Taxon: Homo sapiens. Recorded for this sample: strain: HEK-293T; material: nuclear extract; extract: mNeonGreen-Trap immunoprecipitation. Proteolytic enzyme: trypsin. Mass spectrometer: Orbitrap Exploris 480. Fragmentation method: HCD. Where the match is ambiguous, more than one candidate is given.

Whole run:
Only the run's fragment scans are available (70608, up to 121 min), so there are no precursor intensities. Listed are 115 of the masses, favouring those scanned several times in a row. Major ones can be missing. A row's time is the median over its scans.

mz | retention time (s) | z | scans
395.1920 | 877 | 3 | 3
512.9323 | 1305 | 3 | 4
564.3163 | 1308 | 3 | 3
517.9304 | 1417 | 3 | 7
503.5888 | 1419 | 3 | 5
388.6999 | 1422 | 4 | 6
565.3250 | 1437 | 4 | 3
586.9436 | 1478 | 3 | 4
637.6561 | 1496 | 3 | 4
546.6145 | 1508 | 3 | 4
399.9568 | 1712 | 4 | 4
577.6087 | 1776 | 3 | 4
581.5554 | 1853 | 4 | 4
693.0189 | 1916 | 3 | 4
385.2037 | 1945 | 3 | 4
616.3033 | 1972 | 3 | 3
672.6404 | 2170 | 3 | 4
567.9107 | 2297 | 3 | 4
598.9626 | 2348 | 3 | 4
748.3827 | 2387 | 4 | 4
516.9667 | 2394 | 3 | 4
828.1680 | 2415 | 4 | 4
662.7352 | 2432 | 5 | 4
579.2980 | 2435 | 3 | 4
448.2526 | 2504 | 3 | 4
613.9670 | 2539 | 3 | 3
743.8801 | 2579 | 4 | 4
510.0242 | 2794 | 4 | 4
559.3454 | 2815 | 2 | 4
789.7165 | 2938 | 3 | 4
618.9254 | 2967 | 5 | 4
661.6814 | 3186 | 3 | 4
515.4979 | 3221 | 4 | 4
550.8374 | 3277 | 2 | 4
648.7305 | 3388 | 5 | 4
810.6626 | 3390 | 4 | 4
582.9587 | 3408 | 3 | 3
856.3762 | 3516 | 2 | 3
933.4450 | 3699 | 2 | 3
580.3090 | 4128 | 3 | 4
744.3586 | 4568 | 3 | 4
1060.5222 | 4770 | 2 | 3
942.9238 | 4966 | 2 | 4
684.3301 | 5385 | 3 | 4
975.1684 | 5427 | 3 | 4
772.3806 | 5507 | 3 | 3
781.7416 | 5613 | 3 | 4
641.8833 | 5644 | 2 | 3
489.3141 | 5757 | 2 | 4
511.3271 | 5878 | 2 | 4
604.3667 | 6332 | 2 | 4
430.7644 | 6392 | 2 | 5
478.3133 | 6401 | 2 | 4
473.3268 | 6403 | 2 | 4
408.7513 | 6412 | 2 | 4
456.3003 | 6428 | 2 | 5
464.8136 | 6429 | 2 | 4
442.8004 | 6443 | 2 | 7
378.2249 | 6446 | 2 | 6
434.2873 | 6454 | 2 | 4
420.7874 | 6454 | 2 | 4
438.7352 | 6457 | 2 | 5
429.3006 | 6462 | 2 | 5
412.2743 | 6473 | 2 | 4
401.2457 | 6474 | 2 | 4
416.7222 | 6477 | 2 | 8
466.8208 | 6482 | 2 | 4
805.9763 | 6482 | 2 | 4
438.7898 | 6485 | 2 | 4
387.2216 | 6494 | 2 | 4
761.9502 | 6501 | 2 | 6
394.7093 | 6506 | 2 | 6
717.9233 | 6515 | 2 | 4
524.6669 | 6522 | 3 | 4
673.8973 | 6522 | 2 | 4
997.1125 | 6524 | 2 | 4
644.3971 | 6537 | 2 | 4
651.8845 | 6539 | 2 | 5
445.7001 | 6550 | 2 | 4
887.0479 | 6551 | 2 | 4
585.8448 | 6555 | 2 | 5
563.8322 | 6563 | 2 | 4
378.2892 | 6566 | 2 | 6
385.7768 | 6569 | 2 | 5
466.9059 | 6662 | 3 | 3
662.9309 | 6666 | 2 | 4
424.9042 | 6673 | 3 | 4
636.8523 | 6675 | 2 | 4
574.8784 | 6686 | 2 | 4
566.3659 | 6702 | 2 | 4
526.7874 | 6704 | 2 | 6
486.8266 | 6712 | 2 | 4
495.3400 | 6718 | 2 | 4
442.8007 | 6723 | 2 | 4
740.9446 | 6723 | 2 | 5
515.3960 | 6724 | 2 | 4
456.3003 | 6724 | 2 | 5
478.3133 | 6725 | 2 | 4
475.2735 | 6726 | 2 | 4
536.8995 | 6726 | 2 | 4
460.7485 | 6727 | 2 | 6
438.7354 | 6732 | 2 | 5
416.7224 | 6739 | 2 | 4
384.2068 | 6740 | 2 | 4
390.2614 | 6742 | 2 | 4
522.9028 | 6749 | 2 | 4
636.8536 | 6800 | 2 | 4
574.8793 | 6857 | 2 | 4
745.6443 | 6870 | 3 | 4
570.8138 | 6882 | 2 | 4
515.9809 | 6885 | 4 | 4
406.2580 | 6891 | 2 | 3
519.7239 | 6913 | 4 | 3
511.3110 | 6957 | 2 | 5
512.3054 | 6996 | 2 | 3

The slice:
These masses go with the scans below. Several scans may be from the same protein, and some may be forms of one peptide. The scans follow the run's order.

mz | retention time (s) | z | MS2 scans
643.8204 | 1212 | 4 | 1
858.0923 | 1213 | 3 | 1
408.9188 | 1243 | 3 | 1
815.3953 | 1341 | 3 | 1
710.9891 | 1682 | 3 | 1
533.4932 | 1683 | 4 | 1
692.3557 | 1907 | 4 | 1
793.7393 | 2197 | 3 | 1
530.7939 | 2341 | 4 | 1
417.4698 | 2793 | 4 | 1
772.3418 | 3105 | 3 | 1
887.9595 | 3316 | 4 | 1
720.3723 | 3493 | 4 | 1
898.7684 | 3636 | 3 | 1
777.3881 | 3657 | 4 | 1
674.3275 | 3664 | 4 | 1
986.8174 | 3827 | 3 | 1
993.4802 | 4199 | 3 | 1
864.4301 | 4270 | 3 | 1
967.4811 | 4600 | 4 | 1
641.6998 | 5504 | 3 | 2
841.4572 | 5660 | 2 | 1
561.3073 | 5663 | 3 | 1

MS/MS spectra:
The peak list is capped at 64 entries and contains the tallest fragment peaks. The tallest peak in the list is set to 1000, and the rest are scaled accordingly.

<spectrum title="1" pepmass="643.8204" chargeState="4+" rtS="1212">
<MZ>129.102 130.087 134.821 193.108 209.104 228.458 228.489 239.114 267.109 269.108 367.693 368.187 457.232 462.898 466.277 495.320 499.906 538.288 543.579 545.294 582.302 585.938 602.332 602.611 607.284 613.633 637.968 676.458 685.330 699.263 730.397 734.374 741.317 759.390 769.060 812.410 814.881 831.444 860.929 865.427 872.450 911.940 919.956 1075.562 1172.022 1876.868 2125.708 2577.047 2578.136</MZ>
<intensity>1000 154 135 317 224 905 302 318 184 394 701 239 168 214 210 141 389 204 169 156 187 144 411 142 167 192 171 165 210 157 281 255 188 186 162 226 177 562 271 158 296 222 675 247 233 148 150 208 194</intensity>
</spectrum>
Peak identities:
- y6, 602.332
- y7 +Q, 730.397
- y10 +MLT, 1075.562
- y10^2, 538.288
- y17^2, 919.956
- y17^3, 613.633
- y22^3, 812.410
- b2 +HM, 269.108
- b6, 734.374
- b6^2, 367.693
- b7 +P, 831.444
- b12^2, 685.330
- b13^3 +Q, 499.906
- b14^2 +M, 814.881
- b14^3, 543.579
- y1-18, 129.102
- y1-17, 130.087
- internal VTHK, 466.277
Leading candidate: HMVTHKPGTDQHQMLTQGAGNRK
Confidence: 90%
Protein: Zinc finger E-box-binding homeobox 2 (ZEB2, O60315)

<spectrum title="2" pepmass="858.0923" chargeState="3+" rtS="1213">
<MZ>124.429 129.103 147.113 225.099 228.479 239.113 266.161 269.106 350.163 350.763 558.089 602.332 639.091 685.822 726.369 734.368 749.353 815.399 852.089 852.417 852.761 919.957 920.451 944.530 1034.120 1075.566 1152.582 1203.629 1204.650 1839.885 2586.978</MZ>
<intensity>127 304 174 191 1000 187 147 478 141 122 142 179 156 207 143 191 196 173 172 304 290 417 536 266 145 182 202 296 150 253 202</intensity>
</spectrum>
Same neutral mass as scan 1, at another charge and at about the same time. The peaks in common include scan 1's b2, b6, y6, y10 and y17^2.
Peak identities:
- y1 +K, 147.113
- y6, 602.332
- y9 +LTQ, 944.530
- y10 +M, 1075.566
- y11 +Q, 1203.629
- y17^2, 919.957
- y21^2, 1152.582
- b2 +HM, 269.106
- b6, 734.368
- b13^2, 749.353
- y1-18, 129.103
- y13-17^2, 726.369
- b3-18, 350.163
- precursor-18^3, 852.089
- precursor-17^3, 852.417
- internal TH, 239.113
- internal HK, 266.161
- y17^2 iso1, 920.451
Leading candidate: HMVTHKPGTDQHQMLTQGAGNRK
Confidence: 90%
Protein: Zinc finger E-box-binding homeobox 2 (ZEB2, O60315)

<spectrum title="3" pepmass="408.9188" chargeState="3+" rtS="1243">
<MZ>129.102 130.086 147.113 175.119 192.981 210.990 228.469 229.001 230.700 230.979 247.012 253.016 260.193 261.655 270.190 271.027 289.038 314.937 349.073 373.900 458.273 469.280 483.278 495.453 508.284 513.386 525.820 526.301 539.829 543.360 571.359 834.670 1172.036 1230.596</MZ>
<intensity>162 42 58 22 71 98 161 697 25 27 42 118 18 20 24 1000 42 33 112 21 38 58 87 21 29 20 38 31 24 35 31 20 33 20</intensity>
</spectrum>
Peak identities:
- y1 +K, 147.113
- y2 +I, 260.193
- y4 +EH, 526.301
- b2 +RL, 270.190
- b4 +TS, 458.273
- b5 +L, 571.359
- b8^2 +KEH, 483.278
- b9^2 +I, 539.829
- y1-18, 129.102
- y1-17, 130.086
- y4-18, 508.284
- y8-18^2, 469.280
- y9-18^2, 525.820
- a5, 543.360
Leading candidate: RLTSLKEHIK
Confidence: 90%
Protein: Zinc finger E-box-binding homeobox 2 (ZEB2, O60315)

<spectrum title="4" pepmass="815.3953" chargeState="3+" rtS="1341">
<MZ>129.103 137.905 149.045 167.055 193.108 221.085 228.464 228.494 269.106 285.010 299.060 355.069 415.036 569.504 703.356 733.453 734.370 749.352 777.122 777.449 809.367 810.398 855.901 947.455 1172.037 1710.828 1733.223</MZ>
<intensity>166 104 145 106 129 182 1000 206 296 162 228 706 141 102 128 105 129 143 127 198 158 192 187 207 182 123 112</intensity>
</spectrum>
Relative to scan 1, this peptide measures about 128.09 Da lighter. The peaks in common include scan 1's b2 and b6. Moved by the same mass, divided by the ion's charge: that scan's y10 to 947.455 (y9 here), y17^2 to 855.901 (y16^2 here).
Peak identities:
- y7, 703.356
- y9 +ML, 947.455
- y16, 1710.828
- y16^2, 855.901
- b2 +HM, 269.106
- b6, 734.370
- b13^2, 749.352
Leading candidate: HMVTHKPGTDQHQMLTQGAGNR
Confidence: 60%
Not ruled out: something unlisted (40%)
Protein: Zinc finger E-box-binding homeobox 2 (ZEB2, O60315), if the peptide is right

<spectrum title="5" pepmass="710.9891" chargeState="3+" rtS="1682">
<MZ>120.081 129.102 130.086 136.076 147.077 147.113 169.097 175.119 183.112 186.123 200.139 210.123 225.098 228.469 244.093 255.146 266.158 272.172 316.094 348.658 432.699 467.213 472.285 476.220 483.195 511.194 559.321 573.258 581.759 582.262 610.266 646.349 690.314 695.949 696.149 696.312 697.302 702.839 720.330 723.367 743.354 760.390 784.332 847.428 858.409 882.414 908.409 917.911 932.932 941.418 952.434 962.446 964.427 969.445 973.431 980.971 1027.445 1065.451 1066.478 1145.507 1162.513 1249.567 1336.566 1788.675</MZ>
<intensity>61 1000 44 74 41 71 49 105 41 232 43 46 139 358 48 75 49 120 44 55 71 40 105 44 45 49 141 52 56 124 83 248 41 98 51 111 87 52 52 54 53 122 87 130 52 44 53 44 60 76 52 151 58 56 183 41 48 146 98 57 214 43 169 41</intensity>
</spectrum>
Peak identities:
- y1 +R, 175.119
- y2 +P, 272.172
- y4 +SL, 472.285
- y5 +S, 559.321
- y6 +S, 646.349
- y7 +N, 760.390
- y8 +S, 847.428
- y9 +D, 962.446
- y10 +C, 1065.451
- y11 +P, 1162.513
- y11^2, 581.759
- y12 +S, 1249.567
- y13 +S, 1336.566
- y18^2, 973.431
- b2 +GK, 186.123
- b6, 696.312
- b6^2, 348.658
- b8 +VS, 882.414
- b9 +S, 969.445
- b10 +P, 1066.478
- y2-17, 255.146
- y7-17, 743.354
- y11-17, 1145.507
- y11-17^2, 573.258
- y18-64^2, 941.418
- y18-18^2, 964.427
- b2-17, 169.097
- b8-18^2, 432.699
- b9-17, 952.434
- b9-18^2, 476.220
- internal PCD, 316.094
- internal PM[+15.9949]EH, 511.194
- internal PM[+15.9949]EHV, 610.266
Leading candidate: GKPM[+15.9949]EHVSSPCDSNSSSLPR
Confidence: 98%
Protein: PWWP domain-containing DNA repair factor 3A (PWWP3A, Q2TAK8)

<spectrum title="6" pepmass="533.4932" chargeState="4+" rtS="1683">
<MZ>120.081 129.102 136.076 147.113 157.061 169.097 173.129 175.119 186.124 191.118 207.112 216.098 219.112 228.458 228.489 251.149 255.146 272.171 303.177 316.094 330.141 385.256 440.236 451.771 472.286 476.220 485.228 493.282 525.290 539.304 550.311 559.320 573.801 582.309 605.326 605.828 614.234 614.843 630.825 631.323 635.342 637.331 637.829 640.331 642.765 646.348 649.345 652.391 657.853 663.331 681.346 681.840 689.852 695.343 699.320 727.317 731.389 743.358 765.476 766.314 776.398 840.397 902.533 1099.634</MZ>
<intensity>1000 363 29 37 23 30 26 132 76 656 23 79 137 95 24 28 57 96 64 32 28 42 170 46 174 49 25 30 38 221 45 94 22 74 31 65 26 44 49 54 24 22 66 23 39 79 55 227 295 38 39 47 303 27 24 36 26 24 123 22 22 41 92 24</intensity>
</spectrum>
Same neutral mass as scan 5, in a different charge state and at about the same time. The peaks in common include scan 5's b2, y1, y2, y4, y5 and y6.
Peak identities:
- y1 +R, 175.119
- y2 +P, 272.171
- y3 +L, 385.256
- y4 +S, 472.286
- y5 +S, 559.320
- y6 +S, 646.348
- b2 +GK, 186.124
- b9^2, 485.228
- b12^2 +PCD, 642.765
- y2-17, 255.146
- y7-17, 743.358
- b2-17, 169.097
- b9-18^2, 476.220
Leading candidate: GKPM[+15.9949]EHVSSPCDSNSSSLPR
Confidence: 90%
Protein: PWWP domain-containing DNA repair factor 3A (PWWP3A, Q2TAK8)
Likely also present: AFSQNM[+15.9949]HLIVHQR (3+), giving b2 219.112, y2 303.177, y3 440.236, y4 539.304, y5 652.391, y6 765.476, y7 902.533

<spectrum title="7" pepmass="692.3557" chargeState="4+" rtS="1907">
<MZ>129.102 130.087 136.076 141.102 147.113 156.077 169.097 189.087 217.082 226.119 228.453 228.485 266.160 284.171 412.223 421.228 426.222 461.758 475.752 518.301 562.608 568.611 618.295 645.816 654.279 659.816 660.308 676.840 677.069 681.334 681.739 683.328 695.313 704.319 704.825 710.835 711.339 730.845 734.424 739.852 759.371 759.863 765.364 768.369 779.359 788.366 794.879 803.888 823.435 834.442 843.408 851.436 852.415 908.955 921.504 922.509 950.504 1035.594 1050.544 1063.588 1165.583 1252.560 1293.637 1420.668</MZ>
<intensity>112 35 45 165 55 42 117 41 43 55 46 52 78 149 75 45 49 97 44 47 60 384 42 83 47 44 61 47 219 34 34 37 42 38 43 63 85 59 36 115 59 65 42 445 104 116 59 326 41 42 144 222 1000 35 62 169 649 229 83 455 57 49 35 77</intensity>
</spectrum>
Peak identities:
- y1 +K, 147.113
- y2 +H, 284.171
- y3 +H, 421.228
- y8, 921.504
- y9 +E, 1050.544
- y11 +QD, 1293.637
- y14^2 +GGA, 739.852
- y15^2 +G, 768.369
- y16^2 +A, 803.888
- y17^2 +P, 852.415
- y17^3, 568.611
- y18^2 +L, 908.955
- b2 +SE, 217.082
- b8, 851.436
- b8^2, 426.222
- b9 +V, 950.504
- b9^2, 475.752
- b10 +L, 1063.588
- y1-18, 129.102
- y1-17, 130.087
- y2-18, 266.160
- y16-18^2, 794.879
- y17-18^2, 843.408
- a2, 189.087
- a9, 922.509
- a10, 1035.594
- internal PA-28, 141.102
- internal PA, 169.097
- internal PAG, 226.119
Leading candidate: SENPRGPLVLPAGGGAQDESGSRIHHK
Confidence: 99%
Protein: PWWP domain-containing DNA repair factor 3A (PWWP3A, Q2TAK8)

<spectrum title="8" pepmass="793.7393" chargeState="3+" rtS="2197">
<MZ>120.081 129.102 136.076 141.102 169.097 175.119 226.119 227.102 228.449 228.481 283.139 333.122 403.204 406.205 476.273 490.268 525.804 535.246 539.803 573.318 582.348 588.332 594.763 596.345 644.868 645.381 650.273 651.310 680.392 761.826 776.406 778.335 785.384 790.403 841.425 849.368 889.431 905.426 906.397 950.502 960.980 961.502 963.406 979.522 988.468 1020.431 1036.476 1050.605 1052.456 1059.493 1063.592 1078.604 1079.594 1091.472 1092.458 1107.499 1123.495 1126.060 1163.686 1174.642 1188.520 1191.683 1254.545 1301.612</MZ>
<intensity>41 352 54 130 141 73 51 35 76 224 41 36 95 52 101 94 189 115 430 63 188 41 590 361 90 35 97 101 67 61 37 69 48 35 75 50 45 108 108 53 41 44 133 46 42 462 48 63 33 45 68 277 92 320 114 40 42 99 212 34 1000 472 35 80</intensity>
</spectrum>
Peak identities:
- y1 +R, 175.119
- y4 +SGS, 406.205
- y5 +E, 535.246
- y6 +D, 650.273
- y7 +Q, 778.335
- y8 +A, 849.368
- y9 +G, 906.397
- y10 +G, 963.406
- y11 +G, 1020.431
- y12 +A, 1091.472
- y13 +P, 1188.520
- y13^2, 594.763
- y14 +L, 1301.612
- y14^2, 651.310
- y20^2, 960.980
- y23^2 +SEN, 1126.060
- b9, 979.522
- b9^2, 490.268
- b10 +V, 1078.604
- b10^2, 539.803
- b11 +L, 1191.683
- b11^2, 596.345
- b12^2 +P, 644.868
- b13^2 +A, 680.392
- b11-17, 1174.642
- a10, 1050.605
- a11, 1163.686
- internal PA-28, 141.102
- internal PA, 169.097
- internal PAG, 226.119
- internal PAGG, 283.139
Leading candidate: KSENPRGPLVLPAGGGAQDESGSR
Confidence: 99%
Protein: PWWP domain-containing DNA repair factor 3A (PWWP3A, Q2TAK8)

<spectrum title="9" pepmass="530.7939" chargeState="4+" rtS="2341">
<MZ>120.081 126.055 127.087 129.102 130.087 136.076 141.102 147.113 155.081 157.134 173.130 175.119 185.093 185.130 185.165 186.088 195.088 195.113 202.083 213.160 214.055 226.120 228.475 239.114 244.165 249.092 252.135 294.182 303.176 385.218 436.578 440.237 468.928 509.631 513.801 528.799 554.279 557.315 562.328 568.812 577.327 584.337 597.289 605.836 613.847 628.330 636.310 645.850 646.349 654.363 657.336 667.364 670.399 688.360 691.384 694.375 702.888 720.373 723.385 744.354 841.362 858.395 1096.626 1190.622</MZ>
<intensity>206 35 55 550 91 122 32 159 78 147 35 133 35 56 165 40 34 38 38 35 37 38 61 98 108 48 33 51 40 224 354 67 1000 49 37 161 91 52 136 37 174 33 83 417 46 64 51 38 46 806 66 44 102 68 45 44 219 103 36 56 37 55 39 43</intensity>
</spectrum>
Peak identities:
- y1 +R, 175.119
- y9^2, 513.801
- y10^2 +P, 562.328
- b6, 584.337
- b12, 1190.622
Leading candidate: SSKPLAPNSNPPTKDSLLPR at M+1
Confidence: 45%
Not ruled out: something unlisted (55%)
Protein: Zinc finger E-box-binding homeobox 2 (ZEB2, O60315), if the peptide is right

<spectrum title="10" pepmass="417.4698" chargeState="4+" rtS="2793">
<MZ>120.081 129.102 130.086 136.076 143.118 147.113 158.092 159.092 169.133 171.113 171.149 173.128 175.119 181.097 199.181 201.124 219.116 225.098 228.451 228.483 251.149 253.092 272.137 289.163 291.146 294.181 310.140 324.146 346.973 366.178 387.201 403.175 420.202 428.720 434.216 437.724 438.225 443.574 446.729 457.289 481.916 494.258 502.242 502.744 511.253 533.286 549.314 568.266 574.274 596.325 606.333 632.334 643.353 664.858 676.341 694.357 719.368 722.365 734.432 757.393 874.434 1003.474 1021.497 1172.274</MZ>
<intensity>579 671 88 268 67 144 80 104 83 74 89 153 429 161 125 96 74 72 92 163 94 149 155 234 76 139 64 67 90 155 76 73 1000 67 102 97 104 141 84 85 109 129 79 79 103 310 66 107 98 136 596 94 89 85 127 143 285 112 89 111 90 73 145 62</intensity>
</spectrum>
Peak identities:
- y1 +R, 175.119
- y2 +N, 289.163
- y3 +M, 420.202
- y4 +L, 533.286
- b6, 694.357
- b8^2 +PT, 446.729
- b9 +E, 1021.497
- b9^2, 511.253
- y1-17, 158.092
- y2-17, 272.137
- y3-17, 403.175
- y6-18, 757.393
- b4-18, 434.216
- b6-18, 676.341
- b7-18^2, 387.201
- b8-18, 874.434
- b8-18^2, 437.724
- b9-18, 1003.474
- b9-18^2, 502.242
- b9-17^2, 502.744
- b8-18^2 iso1, 438.225
Leading candidate: EKGHLEPTELLMNR
Confidence: 99%
Protein: Zinc finger E-box-binding homeobox 2 (ZEB2, O60315)

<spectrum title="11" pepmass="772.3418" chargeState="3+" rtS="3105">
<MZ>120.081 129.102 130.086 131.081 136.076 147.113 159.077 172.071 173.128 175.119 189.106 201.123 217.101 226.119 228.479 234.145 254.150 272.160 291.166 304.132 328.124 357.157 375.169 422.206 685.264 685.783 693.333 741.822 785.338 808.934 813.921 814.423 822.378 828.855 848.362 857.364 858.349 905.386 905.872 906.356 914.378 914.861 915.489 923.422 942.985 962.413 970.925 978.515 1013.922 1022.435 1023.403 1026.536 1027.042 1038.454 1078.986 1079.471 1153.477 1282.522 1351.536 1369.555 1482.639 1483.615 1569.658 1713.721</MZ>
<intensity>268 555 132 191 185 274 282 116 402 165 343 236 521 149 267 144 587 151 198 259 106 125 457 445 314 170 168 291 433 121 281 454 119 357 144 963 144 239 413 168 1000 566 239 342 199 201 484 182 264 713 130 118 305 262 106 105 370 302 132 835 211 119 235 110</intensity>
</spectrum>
Peak identities:
- y1 +K, 147.113
- y2 +S, 234.145
- y3 +G, 291.166
- y4 +M, 422.206
- y6 +RD, 693.333
- y7 +E, 822.378
- y8 +T, 923.422
- y9 +D, 1038.454
- y10 +D, 1153.477
- y11 +E, 1282.522
- y12 +S, 1369.555
- y13 +L, 1482.639
- y13^2, 741.822
- y14 +S, 1569.658
- y14^2, 785.338
- y15^2 +S, 828.855
- y16 +G, 1713.721
- y16^2, 857.364
- y17^2 +N, 914.378
- y18^2 +L, 970.925
- y19^2 +C, 1022.435
- y20^2 +L, 1078.986
- b2 +AS, 159.077
- b3 +L, 272.160
- b4 +C, 375.169
- y1-18, 129.102
- y1-17, 130.086
- y12-18, 1351.536
- y16-18^2, 848.362
- y17-18^2, 905.386
- y17-17^2, 905.872
- y18-17^2, 962.413
- y19-17^2, 1013.922
- b3-18, 254.150
- b4-18, 357.157
- a2, 131.081
- internal NG, 172.071
- internal SL-28, 173.128
- internal LC-28, 189.106
- internal SL, 201.123
- internal LC, 217.101
- internal SLC, 304.132
Leading candidate: ASLCLNGSSLSEDDTERDMGSK
Confidence: 99%
Protein: PWWP domain-containing DNA repair factor 3A (PWWP3A, Q2TAK8)

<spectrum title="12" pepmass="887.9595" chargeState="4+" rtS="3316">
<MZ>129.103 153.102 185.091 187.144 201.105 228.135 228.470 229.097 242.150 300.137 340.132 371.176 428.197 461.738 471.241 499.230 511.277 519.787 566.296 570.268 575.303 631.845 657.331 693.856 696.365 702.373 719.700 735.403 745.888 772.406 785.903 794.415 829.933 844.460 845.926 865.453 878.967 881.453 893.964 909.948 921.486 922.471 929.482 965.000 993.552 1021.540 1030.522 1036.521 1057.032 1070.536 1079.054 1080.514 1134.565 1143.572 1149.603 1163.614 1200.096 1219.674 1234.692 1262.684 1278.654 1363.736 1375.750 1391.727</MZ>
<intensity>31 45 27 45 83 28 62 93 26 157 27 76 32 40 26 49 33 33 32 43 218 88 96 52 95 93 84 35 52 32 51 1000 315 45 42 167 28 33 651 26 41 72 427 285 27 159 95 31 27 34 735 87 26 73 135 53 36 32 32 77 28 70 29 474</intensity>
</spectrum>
Peak identities:
- y7, 844.460
- y14^2, 702.373
- y15^2 +S, 745.888
- y16^2 +P, 794.415
- y17^2 +A, 829.933
- y18^2 +A, 865.453
- y19^2 +G, 893.964
- y20^2 +A, 929.482
- y21^2 +A, 965.000
- y22^2 +M, 1030.522
- y23^2 +P, 1079.054
- y23^3, 719.700
- y24^2 +E, 1143.572
- y25^2 +L, 1200.096
- b6, 657.331
- b9 +PPA, 922.471
- b9^2, 461.738
- b10 +V, 1021.540
- b10^2, 511.277
- b11 +Q, 1149.603
- b11^2, 575.303
- b12 +L, 1262.684
- b12^2, 631.845
- b13 +E, 1391.727
- b13^2, 696.365
- b16^2 +PMA, 845.926
- b17^2 +A, 881.453
- y4-17^2, 228.135
- y14-17^2, 693.856
- y16-17^2, 785.903
- y23-17^2, 1070.536
- y24-18^2, 1134.565
- b11-18^2, 566.296
- a10, 993.552
- a12, 1234.692
- a13, 1363.736
- internal PS, 185.091
- internal QL, 242.150
- internal PMA, 300.137
- internal PMAA, 371.176
- internal PMAAG, 428.197
- internal PMAAGA, 499.230
Leading candidate: LDGSQRPPAVQLEPMAAGAAPSPGPGPGPRESVTPR at M+1
Confidence: 90%
Protein: PWWP domain-containing DNA repair factor 3A (PWWP3A, Q2TAK8)

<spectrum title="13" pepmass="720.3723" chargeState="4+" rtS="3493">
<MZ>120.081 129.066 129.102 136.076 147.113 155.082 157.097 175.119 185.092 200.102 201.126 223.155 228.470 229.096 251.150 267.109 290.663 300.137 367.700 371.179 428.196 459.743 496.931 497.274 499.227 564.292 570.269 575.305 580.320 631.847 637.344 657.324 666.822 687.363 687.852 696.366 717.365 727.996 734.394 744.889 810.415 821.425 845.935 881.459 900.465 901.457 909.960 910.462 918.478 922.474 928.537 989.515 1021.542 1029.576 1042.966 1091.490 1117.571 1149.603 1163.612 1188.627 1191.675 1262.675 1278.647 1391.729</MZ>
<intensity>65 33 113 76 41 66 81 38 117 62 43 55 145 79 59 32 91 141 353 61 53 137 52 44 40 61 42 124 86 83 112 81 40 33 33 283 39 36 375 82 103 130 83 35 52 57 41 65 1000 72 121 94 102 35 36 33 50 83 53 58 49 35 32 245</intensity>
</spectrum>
Peak identities:
- y1 +R, 175.119
- y6, 580.320
- y6^2, 290.663
- y7 +G, 637.344
- y8 +P, 734.394
- y8^2, 367.700
- y9 +S, 821.425
- y10 +P, 918.478
- y10^2, 459.743
- y11 +A, 989.515
- y13 +GA, 1117.571
- b6, 657.324
- b9 +PPA, 922.474
- b10 +V, 1021.542
- b11 +Q, 1149.603
- b11^2, 575.305
- b12 +L, 1262.675
- b12^2, 631.847
- b13 +E, 1391.729
- b13^2, 696.366
- b14^2 +P, 744.889
- b15^2 +M, 810.415
- b16^2 +A, 845.935
- b17^2 +A, 881.459
- b18^2 +G, 909.960
- y8-17, 717.365
- y10-18, 900.465
- y10-17, 901.457
- b13-18^2, 687.363
- b13-17^2, 687.852
- a2, 201.126
- internal AG, 129.066
- internal PG, 155.082
- internal PS-28, 157.097
- internal PS, 185.092
- internal AAG, 200.102
- internal PMA, 300.137
- internal PMAAG, 428.196
- b18^2 iso1, 910.462
Leading candidate: LDGSQRPPAVQLEPMAAGAAPSPGPGPGPR
Confidence: 99%
Protein: PWWP domain-containing DNA repair factor 3A (PWWP3A, Q2TAK8)

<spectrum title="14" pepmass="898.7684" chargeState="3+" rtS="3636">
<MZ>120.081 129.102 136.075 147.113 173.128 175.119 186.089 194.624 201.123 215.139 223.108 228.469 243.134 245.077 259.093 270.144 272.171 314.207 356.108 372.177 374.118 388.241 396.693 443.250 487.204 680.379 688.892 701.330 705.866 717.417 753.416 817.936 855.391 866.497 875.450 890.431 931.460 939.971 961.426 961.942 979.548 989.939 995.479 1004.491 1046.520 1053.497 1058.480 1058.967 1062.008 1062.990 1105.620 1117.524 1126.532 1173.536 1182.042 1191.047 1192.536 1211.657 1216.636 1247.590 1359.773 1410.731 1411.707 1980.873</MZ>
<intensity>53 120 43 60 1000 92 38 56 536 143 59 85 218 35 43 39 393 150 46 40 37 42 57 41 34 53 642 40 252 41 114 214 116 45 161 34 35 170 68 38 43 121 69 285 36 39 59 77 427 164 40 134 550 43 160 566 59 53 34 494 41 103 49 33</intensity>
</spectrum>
Peak identities:
- y1 +R, 175.119
- y2 +P, 272.171
- y5 +YHE, 701.330
- y11^2, 688.892
- y12^2 +E, 753.416
- y13^2 +E, 817.936
- y14^2 +D, 875.450
- y15^2 +E, 939.971
- y16^2 +E, 1004.491
- y17^2 +D, 1062.008
- y18^2 +E, 1126.532
- y19^2 +E, 1191.047
- y20^2 +L, 1247.590
- b2 +SI, 201.123
- b3 +L, 314.207
- b4 +E, 443.250
- y11-17^2, 680.379
- y15-17^2, 931.460
- y16-18^2, 995.479
- y17-17^2, 1053.497
- y18-18^2, 1117.524
- y19-18^2, 1182.042
- a2, 173.128
- internal LE-28, 215.139
- internal LE, 243.134
- internal ED, 245.077
- internal EE, 259.093
- internal EED-18, 356.108
- internal LEE, 372.177
- internal EED, 374.118
- internal LEED, 487.204
- Y immonium, 136.075
Leading candidate: SILEEDEEDEEPPRVLLYHEPR
Confidence: 99%
Protein: PWWP domain-containing DNA repair factor 3A (PWWP3A, Q2TAK8)

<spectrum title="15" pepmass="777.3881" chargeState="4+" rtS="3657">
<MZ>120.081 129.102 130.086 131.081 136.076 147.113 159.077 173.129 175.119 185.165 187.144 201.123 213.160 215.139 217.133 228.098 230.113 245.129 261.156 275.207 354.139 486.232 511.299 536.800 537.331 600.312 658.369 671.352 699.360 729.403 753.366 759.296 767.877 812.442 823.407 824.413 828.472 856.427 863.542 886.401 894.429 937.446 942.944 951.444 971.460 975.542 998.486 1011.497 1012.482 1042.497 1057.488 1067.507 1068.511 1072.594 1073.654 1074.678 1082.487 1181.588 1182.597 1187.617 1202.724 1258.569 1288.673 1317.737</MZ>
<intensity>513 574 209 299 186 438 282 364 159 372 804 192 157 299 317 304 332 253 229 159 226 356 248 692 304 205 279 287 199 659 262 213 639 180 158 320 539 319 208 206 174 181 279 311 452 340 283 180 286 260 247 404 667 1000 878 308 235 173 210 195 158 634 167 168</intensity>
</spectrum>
Peak identities:
- y1 +K, 147.113
- y2 +K, 275.207
- y7, 863.542
- y9 +PL, 1073.654
- y9^2, 537.331
- y10 +E, 1202.724
- y11 +D, 1317.737
- y18^2, 998.486
- b2 +AS, 159.077
- b10, 1012.482
- y1-18, 129.102
- y1-17, 130.086
- b3-18, 228.098
- b18-18^2, 886.401
- a2, 131.081
- F immonium, 120.081
Leading candidate: ASSISLDHNSVSSSSENSDEPLNLTFIKK
Confidence: 90%
Protein: Zinc finger E-box-binding homeobox 2 (ZEB2, O60315)

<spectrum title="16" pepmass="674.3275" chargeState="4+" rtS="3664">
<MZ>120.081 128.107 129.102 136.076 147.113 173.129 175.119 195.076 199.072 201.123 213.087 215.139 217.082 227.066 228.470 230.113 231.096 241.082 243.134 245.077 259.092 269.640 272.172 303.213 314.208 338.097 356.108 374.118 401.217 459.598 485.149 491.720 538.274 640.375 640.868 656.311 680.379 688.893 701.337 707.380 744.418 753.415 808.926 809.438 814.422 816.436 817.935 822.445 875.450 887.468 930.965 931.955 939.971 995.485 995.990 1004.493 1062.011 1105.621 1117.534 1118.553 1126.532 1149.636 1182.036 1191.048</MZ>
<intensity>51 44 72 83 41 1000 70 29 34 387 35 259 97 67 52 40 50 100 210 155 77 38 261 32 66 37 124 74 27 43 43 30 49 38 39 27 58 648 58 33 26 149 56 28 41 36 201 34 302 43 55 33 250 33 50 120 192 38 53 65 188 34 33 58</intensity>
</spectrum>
Same neutral mass as scan 14, at another charge and at about the same time. Recurring here: that scan's y12^2, y13^2, y14^2, y15^2, y16^2, y17^2, y18^2 and y19^2.
Peak identities:
- y1 +R, 175.119
- y2 +P, 272.172
- y3 +E, 401.217
- y4 +H, 538.274
- y4^2, 269.640
- y5 +Y, 701.337
- y6 +L, 814.422
- y11^2, 688.893
- y11^3, 459.598
- y12^2 +E, 753.415
- y13^2 +E, 817.935
- y14^2 +D, 875.450
- y15^2 +E, 939.971
- y16^2 +E, 1004.493
- y17^2 +D, 1062.011
- y18^2 +E, 1126.532
- y19^2 +E, 1191.048
- b2 +SI, 201.123
- b3 +L, 314.208
- y11-17^2, 680.379
- y13-18^2, 808.926
- y15-18^2, 930.965
- y16-18^2, 995.485
- y19-18^2, 1182.036
- a2, 173.129
- internal LE-28, 215.139
- internal ED-28, 217.082
- internal ED-18, 227.066
- internal EE-28, 231.096
- internal EE-18, 241.082
- internal LE, 243.134
- internal ED, 245.077
- internal EE, 259.092
- internal EED-18, 356.108
- internal EED, 374.118
- Y immonium, 136.076
- y16-18^2 iso1, 995.990
Leading candidate: SILEEDEEDEEPPRVLLYHEPR
Confidence: 99%
Protein: PWWP domain-containing DNA repair factor 3A (PWWP3A, Q2TAK8)

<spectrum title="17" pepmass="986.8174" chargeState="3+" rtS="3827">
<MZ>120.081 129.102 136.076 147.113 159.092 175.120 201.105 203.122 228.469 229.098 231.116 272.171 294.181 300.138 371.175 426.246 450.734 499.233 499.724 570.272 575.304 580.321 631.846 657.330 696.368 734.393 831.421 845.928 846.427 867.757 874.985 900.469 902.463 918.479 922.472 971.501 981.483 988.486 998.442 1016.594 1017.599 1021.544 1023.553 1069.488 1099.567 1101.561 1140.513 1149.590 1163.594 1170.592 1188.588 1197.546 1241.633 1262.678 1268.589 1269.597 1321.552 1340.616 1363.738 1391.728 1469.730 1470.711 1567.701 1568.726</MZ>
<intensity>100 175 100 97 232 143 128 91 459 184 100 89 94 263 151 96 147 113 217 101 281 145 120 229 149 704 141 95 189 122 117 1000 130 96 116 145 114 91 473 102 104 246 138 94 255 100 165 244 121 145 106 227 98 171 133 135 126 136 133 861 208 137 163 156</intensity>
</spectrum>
Against scan 13, the neutral mass is about 79.97 Da heavier. Recurring here: that scan's b12, b12^2, b13, b13^2, b16^2, y1, y6 and y8. Shifted by that mass, divided by the ion's charge: scan 13's y10 to 998.442, y10^2 to 499.724, y11 to 1069.488, y13 to 1197.546.
Peak identities:
- y1 +R, 175.120
- y2 +P, 272.171
- y4 +PG, 426.246
- y6 +PG, 580.321
- y8 +PG, 734.393
- y10 +PS[+79.9663], 998.442
- y10^2, 499.724
- y11 +A, 1069.488
- y12 +A, 1140.513
- y13 +G, 1197.546
- y14 +A, 1268.589
- y17 +PMA, 1567.701
- b6, 657.330
- b9 +PPA, 922.472
- b10 +V, 1021.544
- b11 +Q, 1149.590
- b11^2, 575.304
- b12 +L, 1262.678
- b12^2, 631.846
- b13 +E, 1391.728
- b13^2, 696.368
- b16^2 +PMA, 845.928
- y10-98, 900.469
- y10-98^2, 450.734
- y11-98, 971.501
- y13-98, 1099.567
- y14-98, 1170.592
- y15-98, 1241.633
- y17-98, 1469.730
- a13, 1363.738
- internal PM-28, 201.105
- internal PM, 229.098
- internal PMA, 300.138
- internal PMAA, 371.175
- internal PMAAGA, 499.233
- b16^2 iso1, 846.427
- y14 iso1, 1269.597
Leading candidate: LDGSQRPPAVQLEPMAAGAAPS[+79.9663]PGPGPGPR
Confidence: 99%
Protein: PWWP domain-containing DNA repair factor 3A (PWWP3A, Q2TAK8)

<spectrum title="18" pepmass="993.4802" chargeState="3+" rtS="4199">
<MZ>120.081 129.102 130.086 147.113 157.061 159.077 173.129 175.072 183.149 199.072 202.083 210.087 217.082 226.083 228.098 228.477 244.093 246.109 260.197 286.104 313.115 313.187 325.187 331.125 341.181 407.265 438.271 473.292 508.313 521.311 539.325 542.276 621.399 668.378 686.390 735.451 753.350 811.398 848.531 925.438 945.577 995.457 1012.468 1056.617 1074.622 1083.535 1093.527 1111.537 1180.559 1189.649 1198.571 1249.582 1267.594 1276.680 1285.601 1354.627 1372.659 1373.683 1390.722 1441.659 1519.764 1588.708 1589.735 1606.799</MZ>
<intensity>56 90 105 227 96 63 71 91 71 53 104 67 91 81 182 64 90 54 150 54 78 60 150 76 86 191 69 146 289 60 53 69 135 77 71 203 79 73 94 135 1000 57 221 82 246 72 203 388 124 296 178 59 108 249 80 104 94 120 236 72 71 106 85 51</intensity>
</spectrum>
Compared with scan 15, the neutral mass is about 128.10 Da lighter. Shared peaks include scan 15's b2, b10 and y1. Moved by the same mass: scan 15's y10 to 1074.622 (y9 here), y11 to 1189.649 (y10 here).
Peak identities:
- y1 +K, 147.113
- y2 +I, 260.197
- y3 +F, 407.265
- y4 +T, 508.313
- y5 +L, 621.399
- y7 +LN, 848.531
- y8 +P, 945.577
- y8^2, 473.292
- y9 +E, 1074.622
- y10 +D, 1189.649
- y11 +S, 1276.680
- y12 +N, 1390.722
- y13 +E, 1519.764
- y14 +S, 1606.799
- b2 +AS, 159.077
- b3 +S, 246.109
- b8, 811.398
- b9 +N, 925.438
- b10 +S, 1012.468
- b11 +V, 1111.537
- b12 +S, 1198.571
- b13 +S, 1285.601
- b16 +SSE, 1588.708
- y1-18, 129.102
- y1-17, 130.086
- y9-18, 1056.617
- b3-18, 228.098
- b4-18, 341.181
- b11-18, 1093.527
- b12-18, 1180.559
- b13-18, 1267.594
- b14-18, 1354.627
- b15-18, 1441.659
- internal SS-18, 157.061
- internal SS, 175.072
- internal SE-18, 199.072
- internal NS, 202.083
- internal SE, 217.082
- internal EN-18, 226.083
- internal EN, 244.093
- internal SEN-18, 313.115
- internal PLN, 325.187
- internal SEN, 331.125
- internal PLNL, 438.271
- internal PLNLTF, 686.390
- F immonium, 120.081
Leading candidate: ASSISLDHNSVSSSSENSDEPLNLTFIK
Confidence: 99%
Protein: Zinc finger E-box-binding homeobox 2 (ZEB2, O60315)

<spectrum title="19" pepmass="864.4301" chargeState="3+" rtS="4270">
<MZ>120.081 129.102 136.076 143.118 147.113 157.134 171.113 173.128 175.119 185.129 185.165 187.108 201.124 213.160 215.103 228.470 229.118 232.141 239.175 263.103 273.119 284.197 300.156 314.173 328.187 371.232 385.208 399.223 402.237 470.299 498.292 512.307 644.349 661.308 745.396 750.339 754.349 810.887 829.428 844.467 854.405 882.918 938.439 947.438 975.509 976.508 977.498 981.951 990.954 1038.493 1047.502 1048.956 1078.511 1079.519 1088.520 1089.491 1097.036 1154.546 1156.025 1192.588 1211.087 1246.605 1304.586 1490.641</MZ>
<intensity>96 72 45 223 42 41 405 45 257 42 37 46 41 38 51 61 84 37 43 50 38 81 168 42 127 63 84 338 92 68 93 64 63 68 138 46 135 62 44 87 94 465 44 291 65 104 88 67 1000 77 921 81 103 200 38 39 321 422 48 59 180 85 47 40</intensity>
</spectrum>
Peak identities:
- y1 +R, 175.119
- y13^2, 661.308
- y14^2 +W, 754.349
- y15^2 +I, 810.887
- y16^2 +S, 854.405
- y17^2 +G, 882.918
- y18^2 +E, 947.438
- y19^2 +S, 990.954
- y20^2 +L, 1047.502
- y21^2 +V, 1097.036
- y22^2 +D, 1154.546
- y23^2 +L, 1211.087
- y24^2 +A, 1246.605
- b2 +VA, 171.113
- b3 +L, 284.197
- b4 +D, 399.223
- b5 +V, 498.292
- y2-17, 273.119
- y11-17, 1089.491
- y13-17, 1304.586
- y18-18^2, 938.439
- y19-18^2, 981.951
- y20-18^2, 1038.493
- a2, 143.118
- a5, 470.299
- internal AL-28, 157.134
- internal LS-28, 173.128
- internal AL, 185.129
- internal VL-28, 185.165
- internal DV-28, 187.108
- internal LS, 201.124
- internal VL, 213.160
- internal DV, 215.103
- internal LD, 229.118
- internal ALD, 300.156
- internal LDV, 328.187
Leading candidate: VALDVLSEGSIWSQESSAGTGRADR
Confidence: 99%
Protein: PWWP domain-containing DNA repair factor 3A (PWWP3A, Q2TAK8)

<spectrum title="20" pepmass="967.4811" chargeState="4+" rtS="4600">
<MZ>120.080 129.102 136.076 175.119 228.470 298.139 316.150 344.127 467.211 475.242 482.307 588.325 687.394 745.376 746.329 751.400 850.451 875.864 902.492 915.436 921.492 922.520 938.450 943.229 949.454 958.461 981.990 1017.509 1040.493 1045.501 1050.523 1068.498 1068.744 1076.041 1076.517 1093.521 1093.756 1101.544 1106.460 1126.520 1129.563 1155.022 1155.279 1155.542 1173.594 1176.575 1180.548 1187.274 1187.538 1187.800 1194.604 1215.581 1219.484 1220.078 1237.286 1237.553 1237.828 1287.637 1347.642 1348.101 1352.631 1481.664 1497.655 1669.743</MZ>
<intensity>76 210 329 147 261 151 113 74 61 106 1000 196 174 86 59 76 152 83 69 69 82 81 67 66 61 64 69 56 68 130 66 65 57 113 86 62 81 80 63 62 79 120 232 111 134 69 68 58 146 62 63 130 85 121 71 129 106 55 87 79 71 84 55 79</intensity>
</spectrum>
Peak identities:
- y1 +R, 175.119
- y4 +PPL, 482.307
- y8, 915.436
- y10 +SV, 1101.544
- y11 +N, 1215.581
- y12 +H, 1352.631
- y18^2, 981.990
- y20^2 +TS, 1076.041
- y25^2, 1347.642
- b3 +DSL, 316.150
- b9, 1045.501
- b10 +K, 1173.594
- b3-18, 298.139
- b7-98, 751.400
- a9, 1017.509
- internal PMD, 344.127
- internal PRS[+79.9663]PVK, 745.376
Leading candidate: DSLLPRS[+79.9663]PVKPMDSITSPSIAELHNSVTNCDPPLR
Confidence: 85%
Not ruled out: something unlisted (15%)
Protein: Zinc finger E-box-binding homeobox 2 (ZEB2, O60315)

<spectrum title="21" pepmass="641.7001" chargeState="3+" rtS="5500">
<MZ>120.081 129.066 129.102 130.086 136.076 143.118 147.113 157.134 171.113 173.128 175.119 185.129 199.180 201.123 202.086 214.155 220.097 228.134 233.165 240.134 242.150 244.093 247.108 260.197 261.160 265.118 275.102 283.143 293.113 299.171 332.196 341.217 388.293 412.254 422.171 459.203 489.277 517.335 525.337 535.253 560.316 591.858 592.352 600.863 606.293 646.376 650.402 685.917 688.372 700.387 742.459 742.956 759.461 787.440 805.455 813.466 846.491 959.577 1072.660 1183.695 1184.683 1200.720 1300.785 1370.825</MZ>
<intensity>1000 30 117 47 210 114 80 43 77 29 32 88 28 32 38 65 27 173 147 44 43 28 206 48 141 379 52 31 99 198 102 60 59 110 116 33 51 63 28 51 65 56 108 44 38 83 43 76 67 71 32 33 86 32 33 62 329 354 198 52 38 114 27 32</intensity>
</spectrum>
Peak identities:
- y1 +K, 147.113
- y2 +I, 260.197
- y3 +K, 388.293
- y4 +E, 517.335
- y5 +E, 646.376
- y6 +L, 759.461
- y7 +S, 846.491
- y8 +L, 959.577
- y9 +I, 1072.660
- y10 +Q, 1200.720
- y10^2, 600.863
- y11^2 +V, 650.402
- y12 +A, 1370.825
- y12^2, 685.917
- y13^2 +L, 742.459
- b2 +EY, 293.113
- y1-18, 129.102
- y1-17, 130.086
- y10-17, 1183.695
- y10-18^2, 591.858
- y10-17^2, 592.352
- b2-18, 275.102
- b3-18, 422.171
- b4-18, 535.253
- b5-18, 606.293
- a2, 265.118
- internal AV-28, 143.118
- internal LA-28, 157.134
- internal AV, 171.113
- internal LS-28, 173.128
- internal LA, 185.129
- internal LS, 201.123
- internal QI-28, 214.155
- internal VQ, 228.134
- internal FL-28, 233.165
- internal QI, 242.150
- internal FL, 261.160
- internal AVQ, 299.171
- internal FLA, 332.196
- internal VQI, 341.217
- internal LAVQ, 412.254
- F immonium, 120.081
- Y immonium, 136.076
- y13^2 iso1, 742.956
Leading candidate: EYFLAVQILSLEEKIK
Confidence: 99%
Protein: PWWP domain-containing DNA repair factor 3A (PWWP3A, Q2TAK8)

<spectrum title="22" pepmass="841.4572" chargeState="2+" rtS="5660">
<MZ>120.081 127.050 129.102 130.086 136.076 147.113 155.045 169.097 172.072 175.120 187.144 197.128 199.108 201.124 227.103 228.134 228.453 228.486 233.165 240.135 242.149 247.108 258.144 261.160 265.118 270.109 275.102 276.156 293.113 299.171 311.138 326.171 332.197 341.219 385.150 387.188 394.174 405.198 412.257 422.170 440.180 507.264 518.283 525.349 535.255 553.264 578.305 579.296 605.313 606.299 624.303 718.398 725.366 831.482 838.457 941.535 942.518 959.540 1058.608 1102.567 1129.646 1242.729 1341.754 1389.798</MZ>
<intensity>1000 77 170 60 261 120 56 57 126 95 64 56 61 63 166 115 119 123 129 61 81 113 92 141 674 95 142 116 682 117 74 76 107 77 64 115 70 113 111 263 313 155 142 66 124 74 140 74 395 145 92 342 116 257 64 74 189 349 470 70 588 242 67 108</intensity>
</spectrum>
Relative to scan 21, the neutral mass is about 241.18 Da lighter. The peaks in common include scan 21's b2 and y1. Moved by the same mass: that scan's y4 to 276.156 (y2 here), y5 to 405.198 (y3 here), y6 to 518.283 (y4 here), y7 to 605.313 (y5 here), y8 to 718.398 (y6 here).
Peak identities:
- y1 +K, 147.113
- y2 +E, 276.156
- y3 +E, 405.198
- y4 +L, 518.283
- y5 +S, 605.313
- y6 +L, 718.398
- y7 +I, 831.482
- y8 +Q, 959.540
- y9 +V, 1058.608
- y10 +A, 1129.646
- y11 +L, 1242.729
- y12 +F, 1389.798
- b2 +EY, 293.113
- b3 +F, 440.180
- b4 +L, 553.264
- b5 +A, 624.303
- y1-18, 129.102
- y1-17, 130.086
- y2-18, 258.144
- y3-18, 387.188
- y8-18, 941.535
- y8-17, 942.518
- b2-18, 275.102
- b3-18, 422.170
- b4-18, 535.255
- a2, 265.118
- internal LS, 201.124
- internal VQ, 228.134
- internal FL-28, 233.165
- internal QI, 242.149
- internal FL, 261.160
- internal AVQ, 299.171
- internal YF, 311.138
- internal FLA, 332.197
- internal VQI, 341.219
- internal LAVQ, 412.257
- F immonium, 120.081
- Y immonium, 136.076
Leading candidate: EYFLAVQILSLEEK
Confidence: 99%
Protein: PWWP domain-containing DNA repair factor 3A (PWWP3A, Q2TAK8)

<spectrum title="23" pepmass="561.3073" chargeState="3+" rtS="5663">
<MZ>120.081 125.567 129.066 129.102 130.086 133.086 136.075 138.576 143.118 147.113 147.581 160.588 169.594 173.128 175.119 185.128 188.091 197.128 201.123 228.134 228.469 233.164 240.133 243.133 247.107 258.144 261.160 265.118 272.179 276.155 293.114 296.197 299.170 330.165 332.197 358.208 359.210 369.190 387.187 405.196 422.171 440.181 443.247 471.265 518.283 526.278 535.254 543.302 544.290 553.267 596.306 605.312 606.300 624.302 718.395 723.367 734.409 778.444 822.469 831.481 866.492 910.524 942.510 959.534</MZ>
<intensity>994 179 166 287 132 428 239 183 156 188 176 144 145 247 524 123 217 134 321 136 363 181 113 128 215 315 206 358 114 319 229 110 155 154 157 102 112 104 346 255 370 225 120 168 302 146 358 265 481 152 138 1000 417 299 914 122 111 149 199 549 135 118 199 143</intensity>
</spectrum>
The same neutral mass as scan 22, at another charge and at about the same time. Shared peaks include that scan's y1, y2, y3, y4, y5, y6, y7 and y8.
Peak identities:
- y1 +K, 147.113
- y2 +E, 276.155
- y3 +E, 405.196
- y4 +L, 518.283
- y5 +S, 605.312
- y6 +L, 718.395
- y7 +I, 831.481
- y8 +Q, 959.534
- b2 +EY, 293.114
- b3 +F, 440.181
- b4 +L, 553.267
- b5 +A, 624.302
- b6 +V, 723.367
- y1-18, 129.102
- y1-17, 130.086
- y2-18, 258.144
- y3-18, 387.187
- y8-17, 942.510
- y8-18^2, 471.265
- b3-18, 422.171
- b4-18, 535.254
- a2, 265.118
- a5, 596.306
- internal LS-28, 173.128
- internal LA, 185.128
- internal LS, 201.123
- internal VQ, 228.134
- internal FL-28, 233.164
- internal LE, 243.133
- internal FL, 261.160
- internal AVQ, 299.170
- internal SLE, 330.165
- internal FLA, 332.197
- internal LSLE, 443.247
- F immonium, 120.081
- Y immonium, 136.075
Leading candidate: EYFLAVQILSLEEK
Confidence: 99%
Protein: PWWP domain-containing DNA repair factor 3A (PWWP3A, Q2TAK8)

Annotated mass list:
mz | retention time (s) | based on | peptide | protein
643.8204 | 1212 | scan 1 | HMVTHKPGTDQHQMLTQGAGNRK | ZEB2
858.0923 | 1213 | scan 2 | HMVTHKPGTDQHQMLTQGAGNRK | ZEB2
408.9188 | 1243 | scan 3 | RLTSLKEHIK | ZEB2
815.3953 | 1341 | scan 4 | HMVTHKPGTDQHQMLTQGAGNR (uncertain) | ZEB2, if the peptide is right
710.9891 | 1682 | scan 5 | GKPM[+15.9949]EHVSSPCDSNSSSLPR | PWWP3A
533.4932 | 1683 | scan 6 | GKPM[+15.9949]EHVSSPCDSNSSSLPR | PWWP3A
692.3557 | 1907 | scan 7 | SENPRGPLVLPAGGGAQDESGSRIHHK | PWWP3A
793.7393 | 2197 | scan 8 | KSENPRGPLVLPAGGGAQDESGSR | PWWP3A
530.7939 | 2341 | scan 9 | SSKPLAPNSNPPTKDSLLPR at M+1 (only a guess) | ZEB2, if the peptide is right
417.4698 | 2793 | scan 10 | EKGHLEPTELLMNR | ZEB2
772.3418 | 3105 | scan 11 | ASLCLNGSSLSEDDTERDMGSK | PWWP3A
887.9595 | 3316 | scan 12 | LDGSQRPPAVQLEPMAAGAAPSPGPGPGPRESVTPR at M+1 | PWWP3A
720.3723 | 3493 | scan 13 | LDGSQRPPAVQLEPMAAGAAPSPGPGPGPR | PWWP3A
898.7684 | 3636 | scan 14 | SILEEDEEDEEPPRVLLYHEPR | PWWP3A
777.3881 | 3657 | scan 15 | ASSISLDHNSVSSSSENSDEPLNLTFIKK | ZEB2
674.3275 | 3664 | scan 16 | SILEEDEEDEEPPRVLLYHEPR | PWWP3A
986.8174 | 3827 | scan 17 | LDGSQRPPAVQLEPMAAGAAPS[+79.9663]PGPGPGPR | PWWP3A
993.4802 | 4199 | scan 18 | ASSISLDHNSVSSSSENSDEPLNLTFIK | ZEB2
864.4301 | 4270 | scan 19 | VALDVLSEGSIWSQESSAGTGRADR | PWWP3A
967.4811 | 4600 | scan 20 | DSLLPRS[+79.9663]PVKPMDSITSPSIAELHNSVTNCDPPLR | ZEB2
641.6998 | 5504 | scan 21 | EYFLAVQILSLEEKIK | PWWP3A
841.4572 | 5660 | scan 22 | EYFLAVQILSLEEK | PWWP3A
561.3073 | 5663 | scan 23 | EYFLAVQILSLEEK | PWWP3A

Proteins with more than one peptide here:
- Scans 1, 2, 3, 10, 15, 18 and 20: 6 peptides of Zinc finger E-box-binding homeobox 2 (ZEB2, O60315). These scans cover residues 222-231, 259-281, 725-759, 839-867 and 1097-1110 of its 1214 residues. Scans 4 and 9 may belong here too.
- Scans 5, 6, 7, 8, 11, 12, 13, 14, 16, 17, 19, 21, 22 and 23: 10 peptides of PWWP domain-containing DNA repair factor 3A (PWWP3A, Q2TAK8). These scans cover residues 35-50, 93-117, 121-140, 182-209, 225-246, 305-340 and 386-407 of its 710 residues.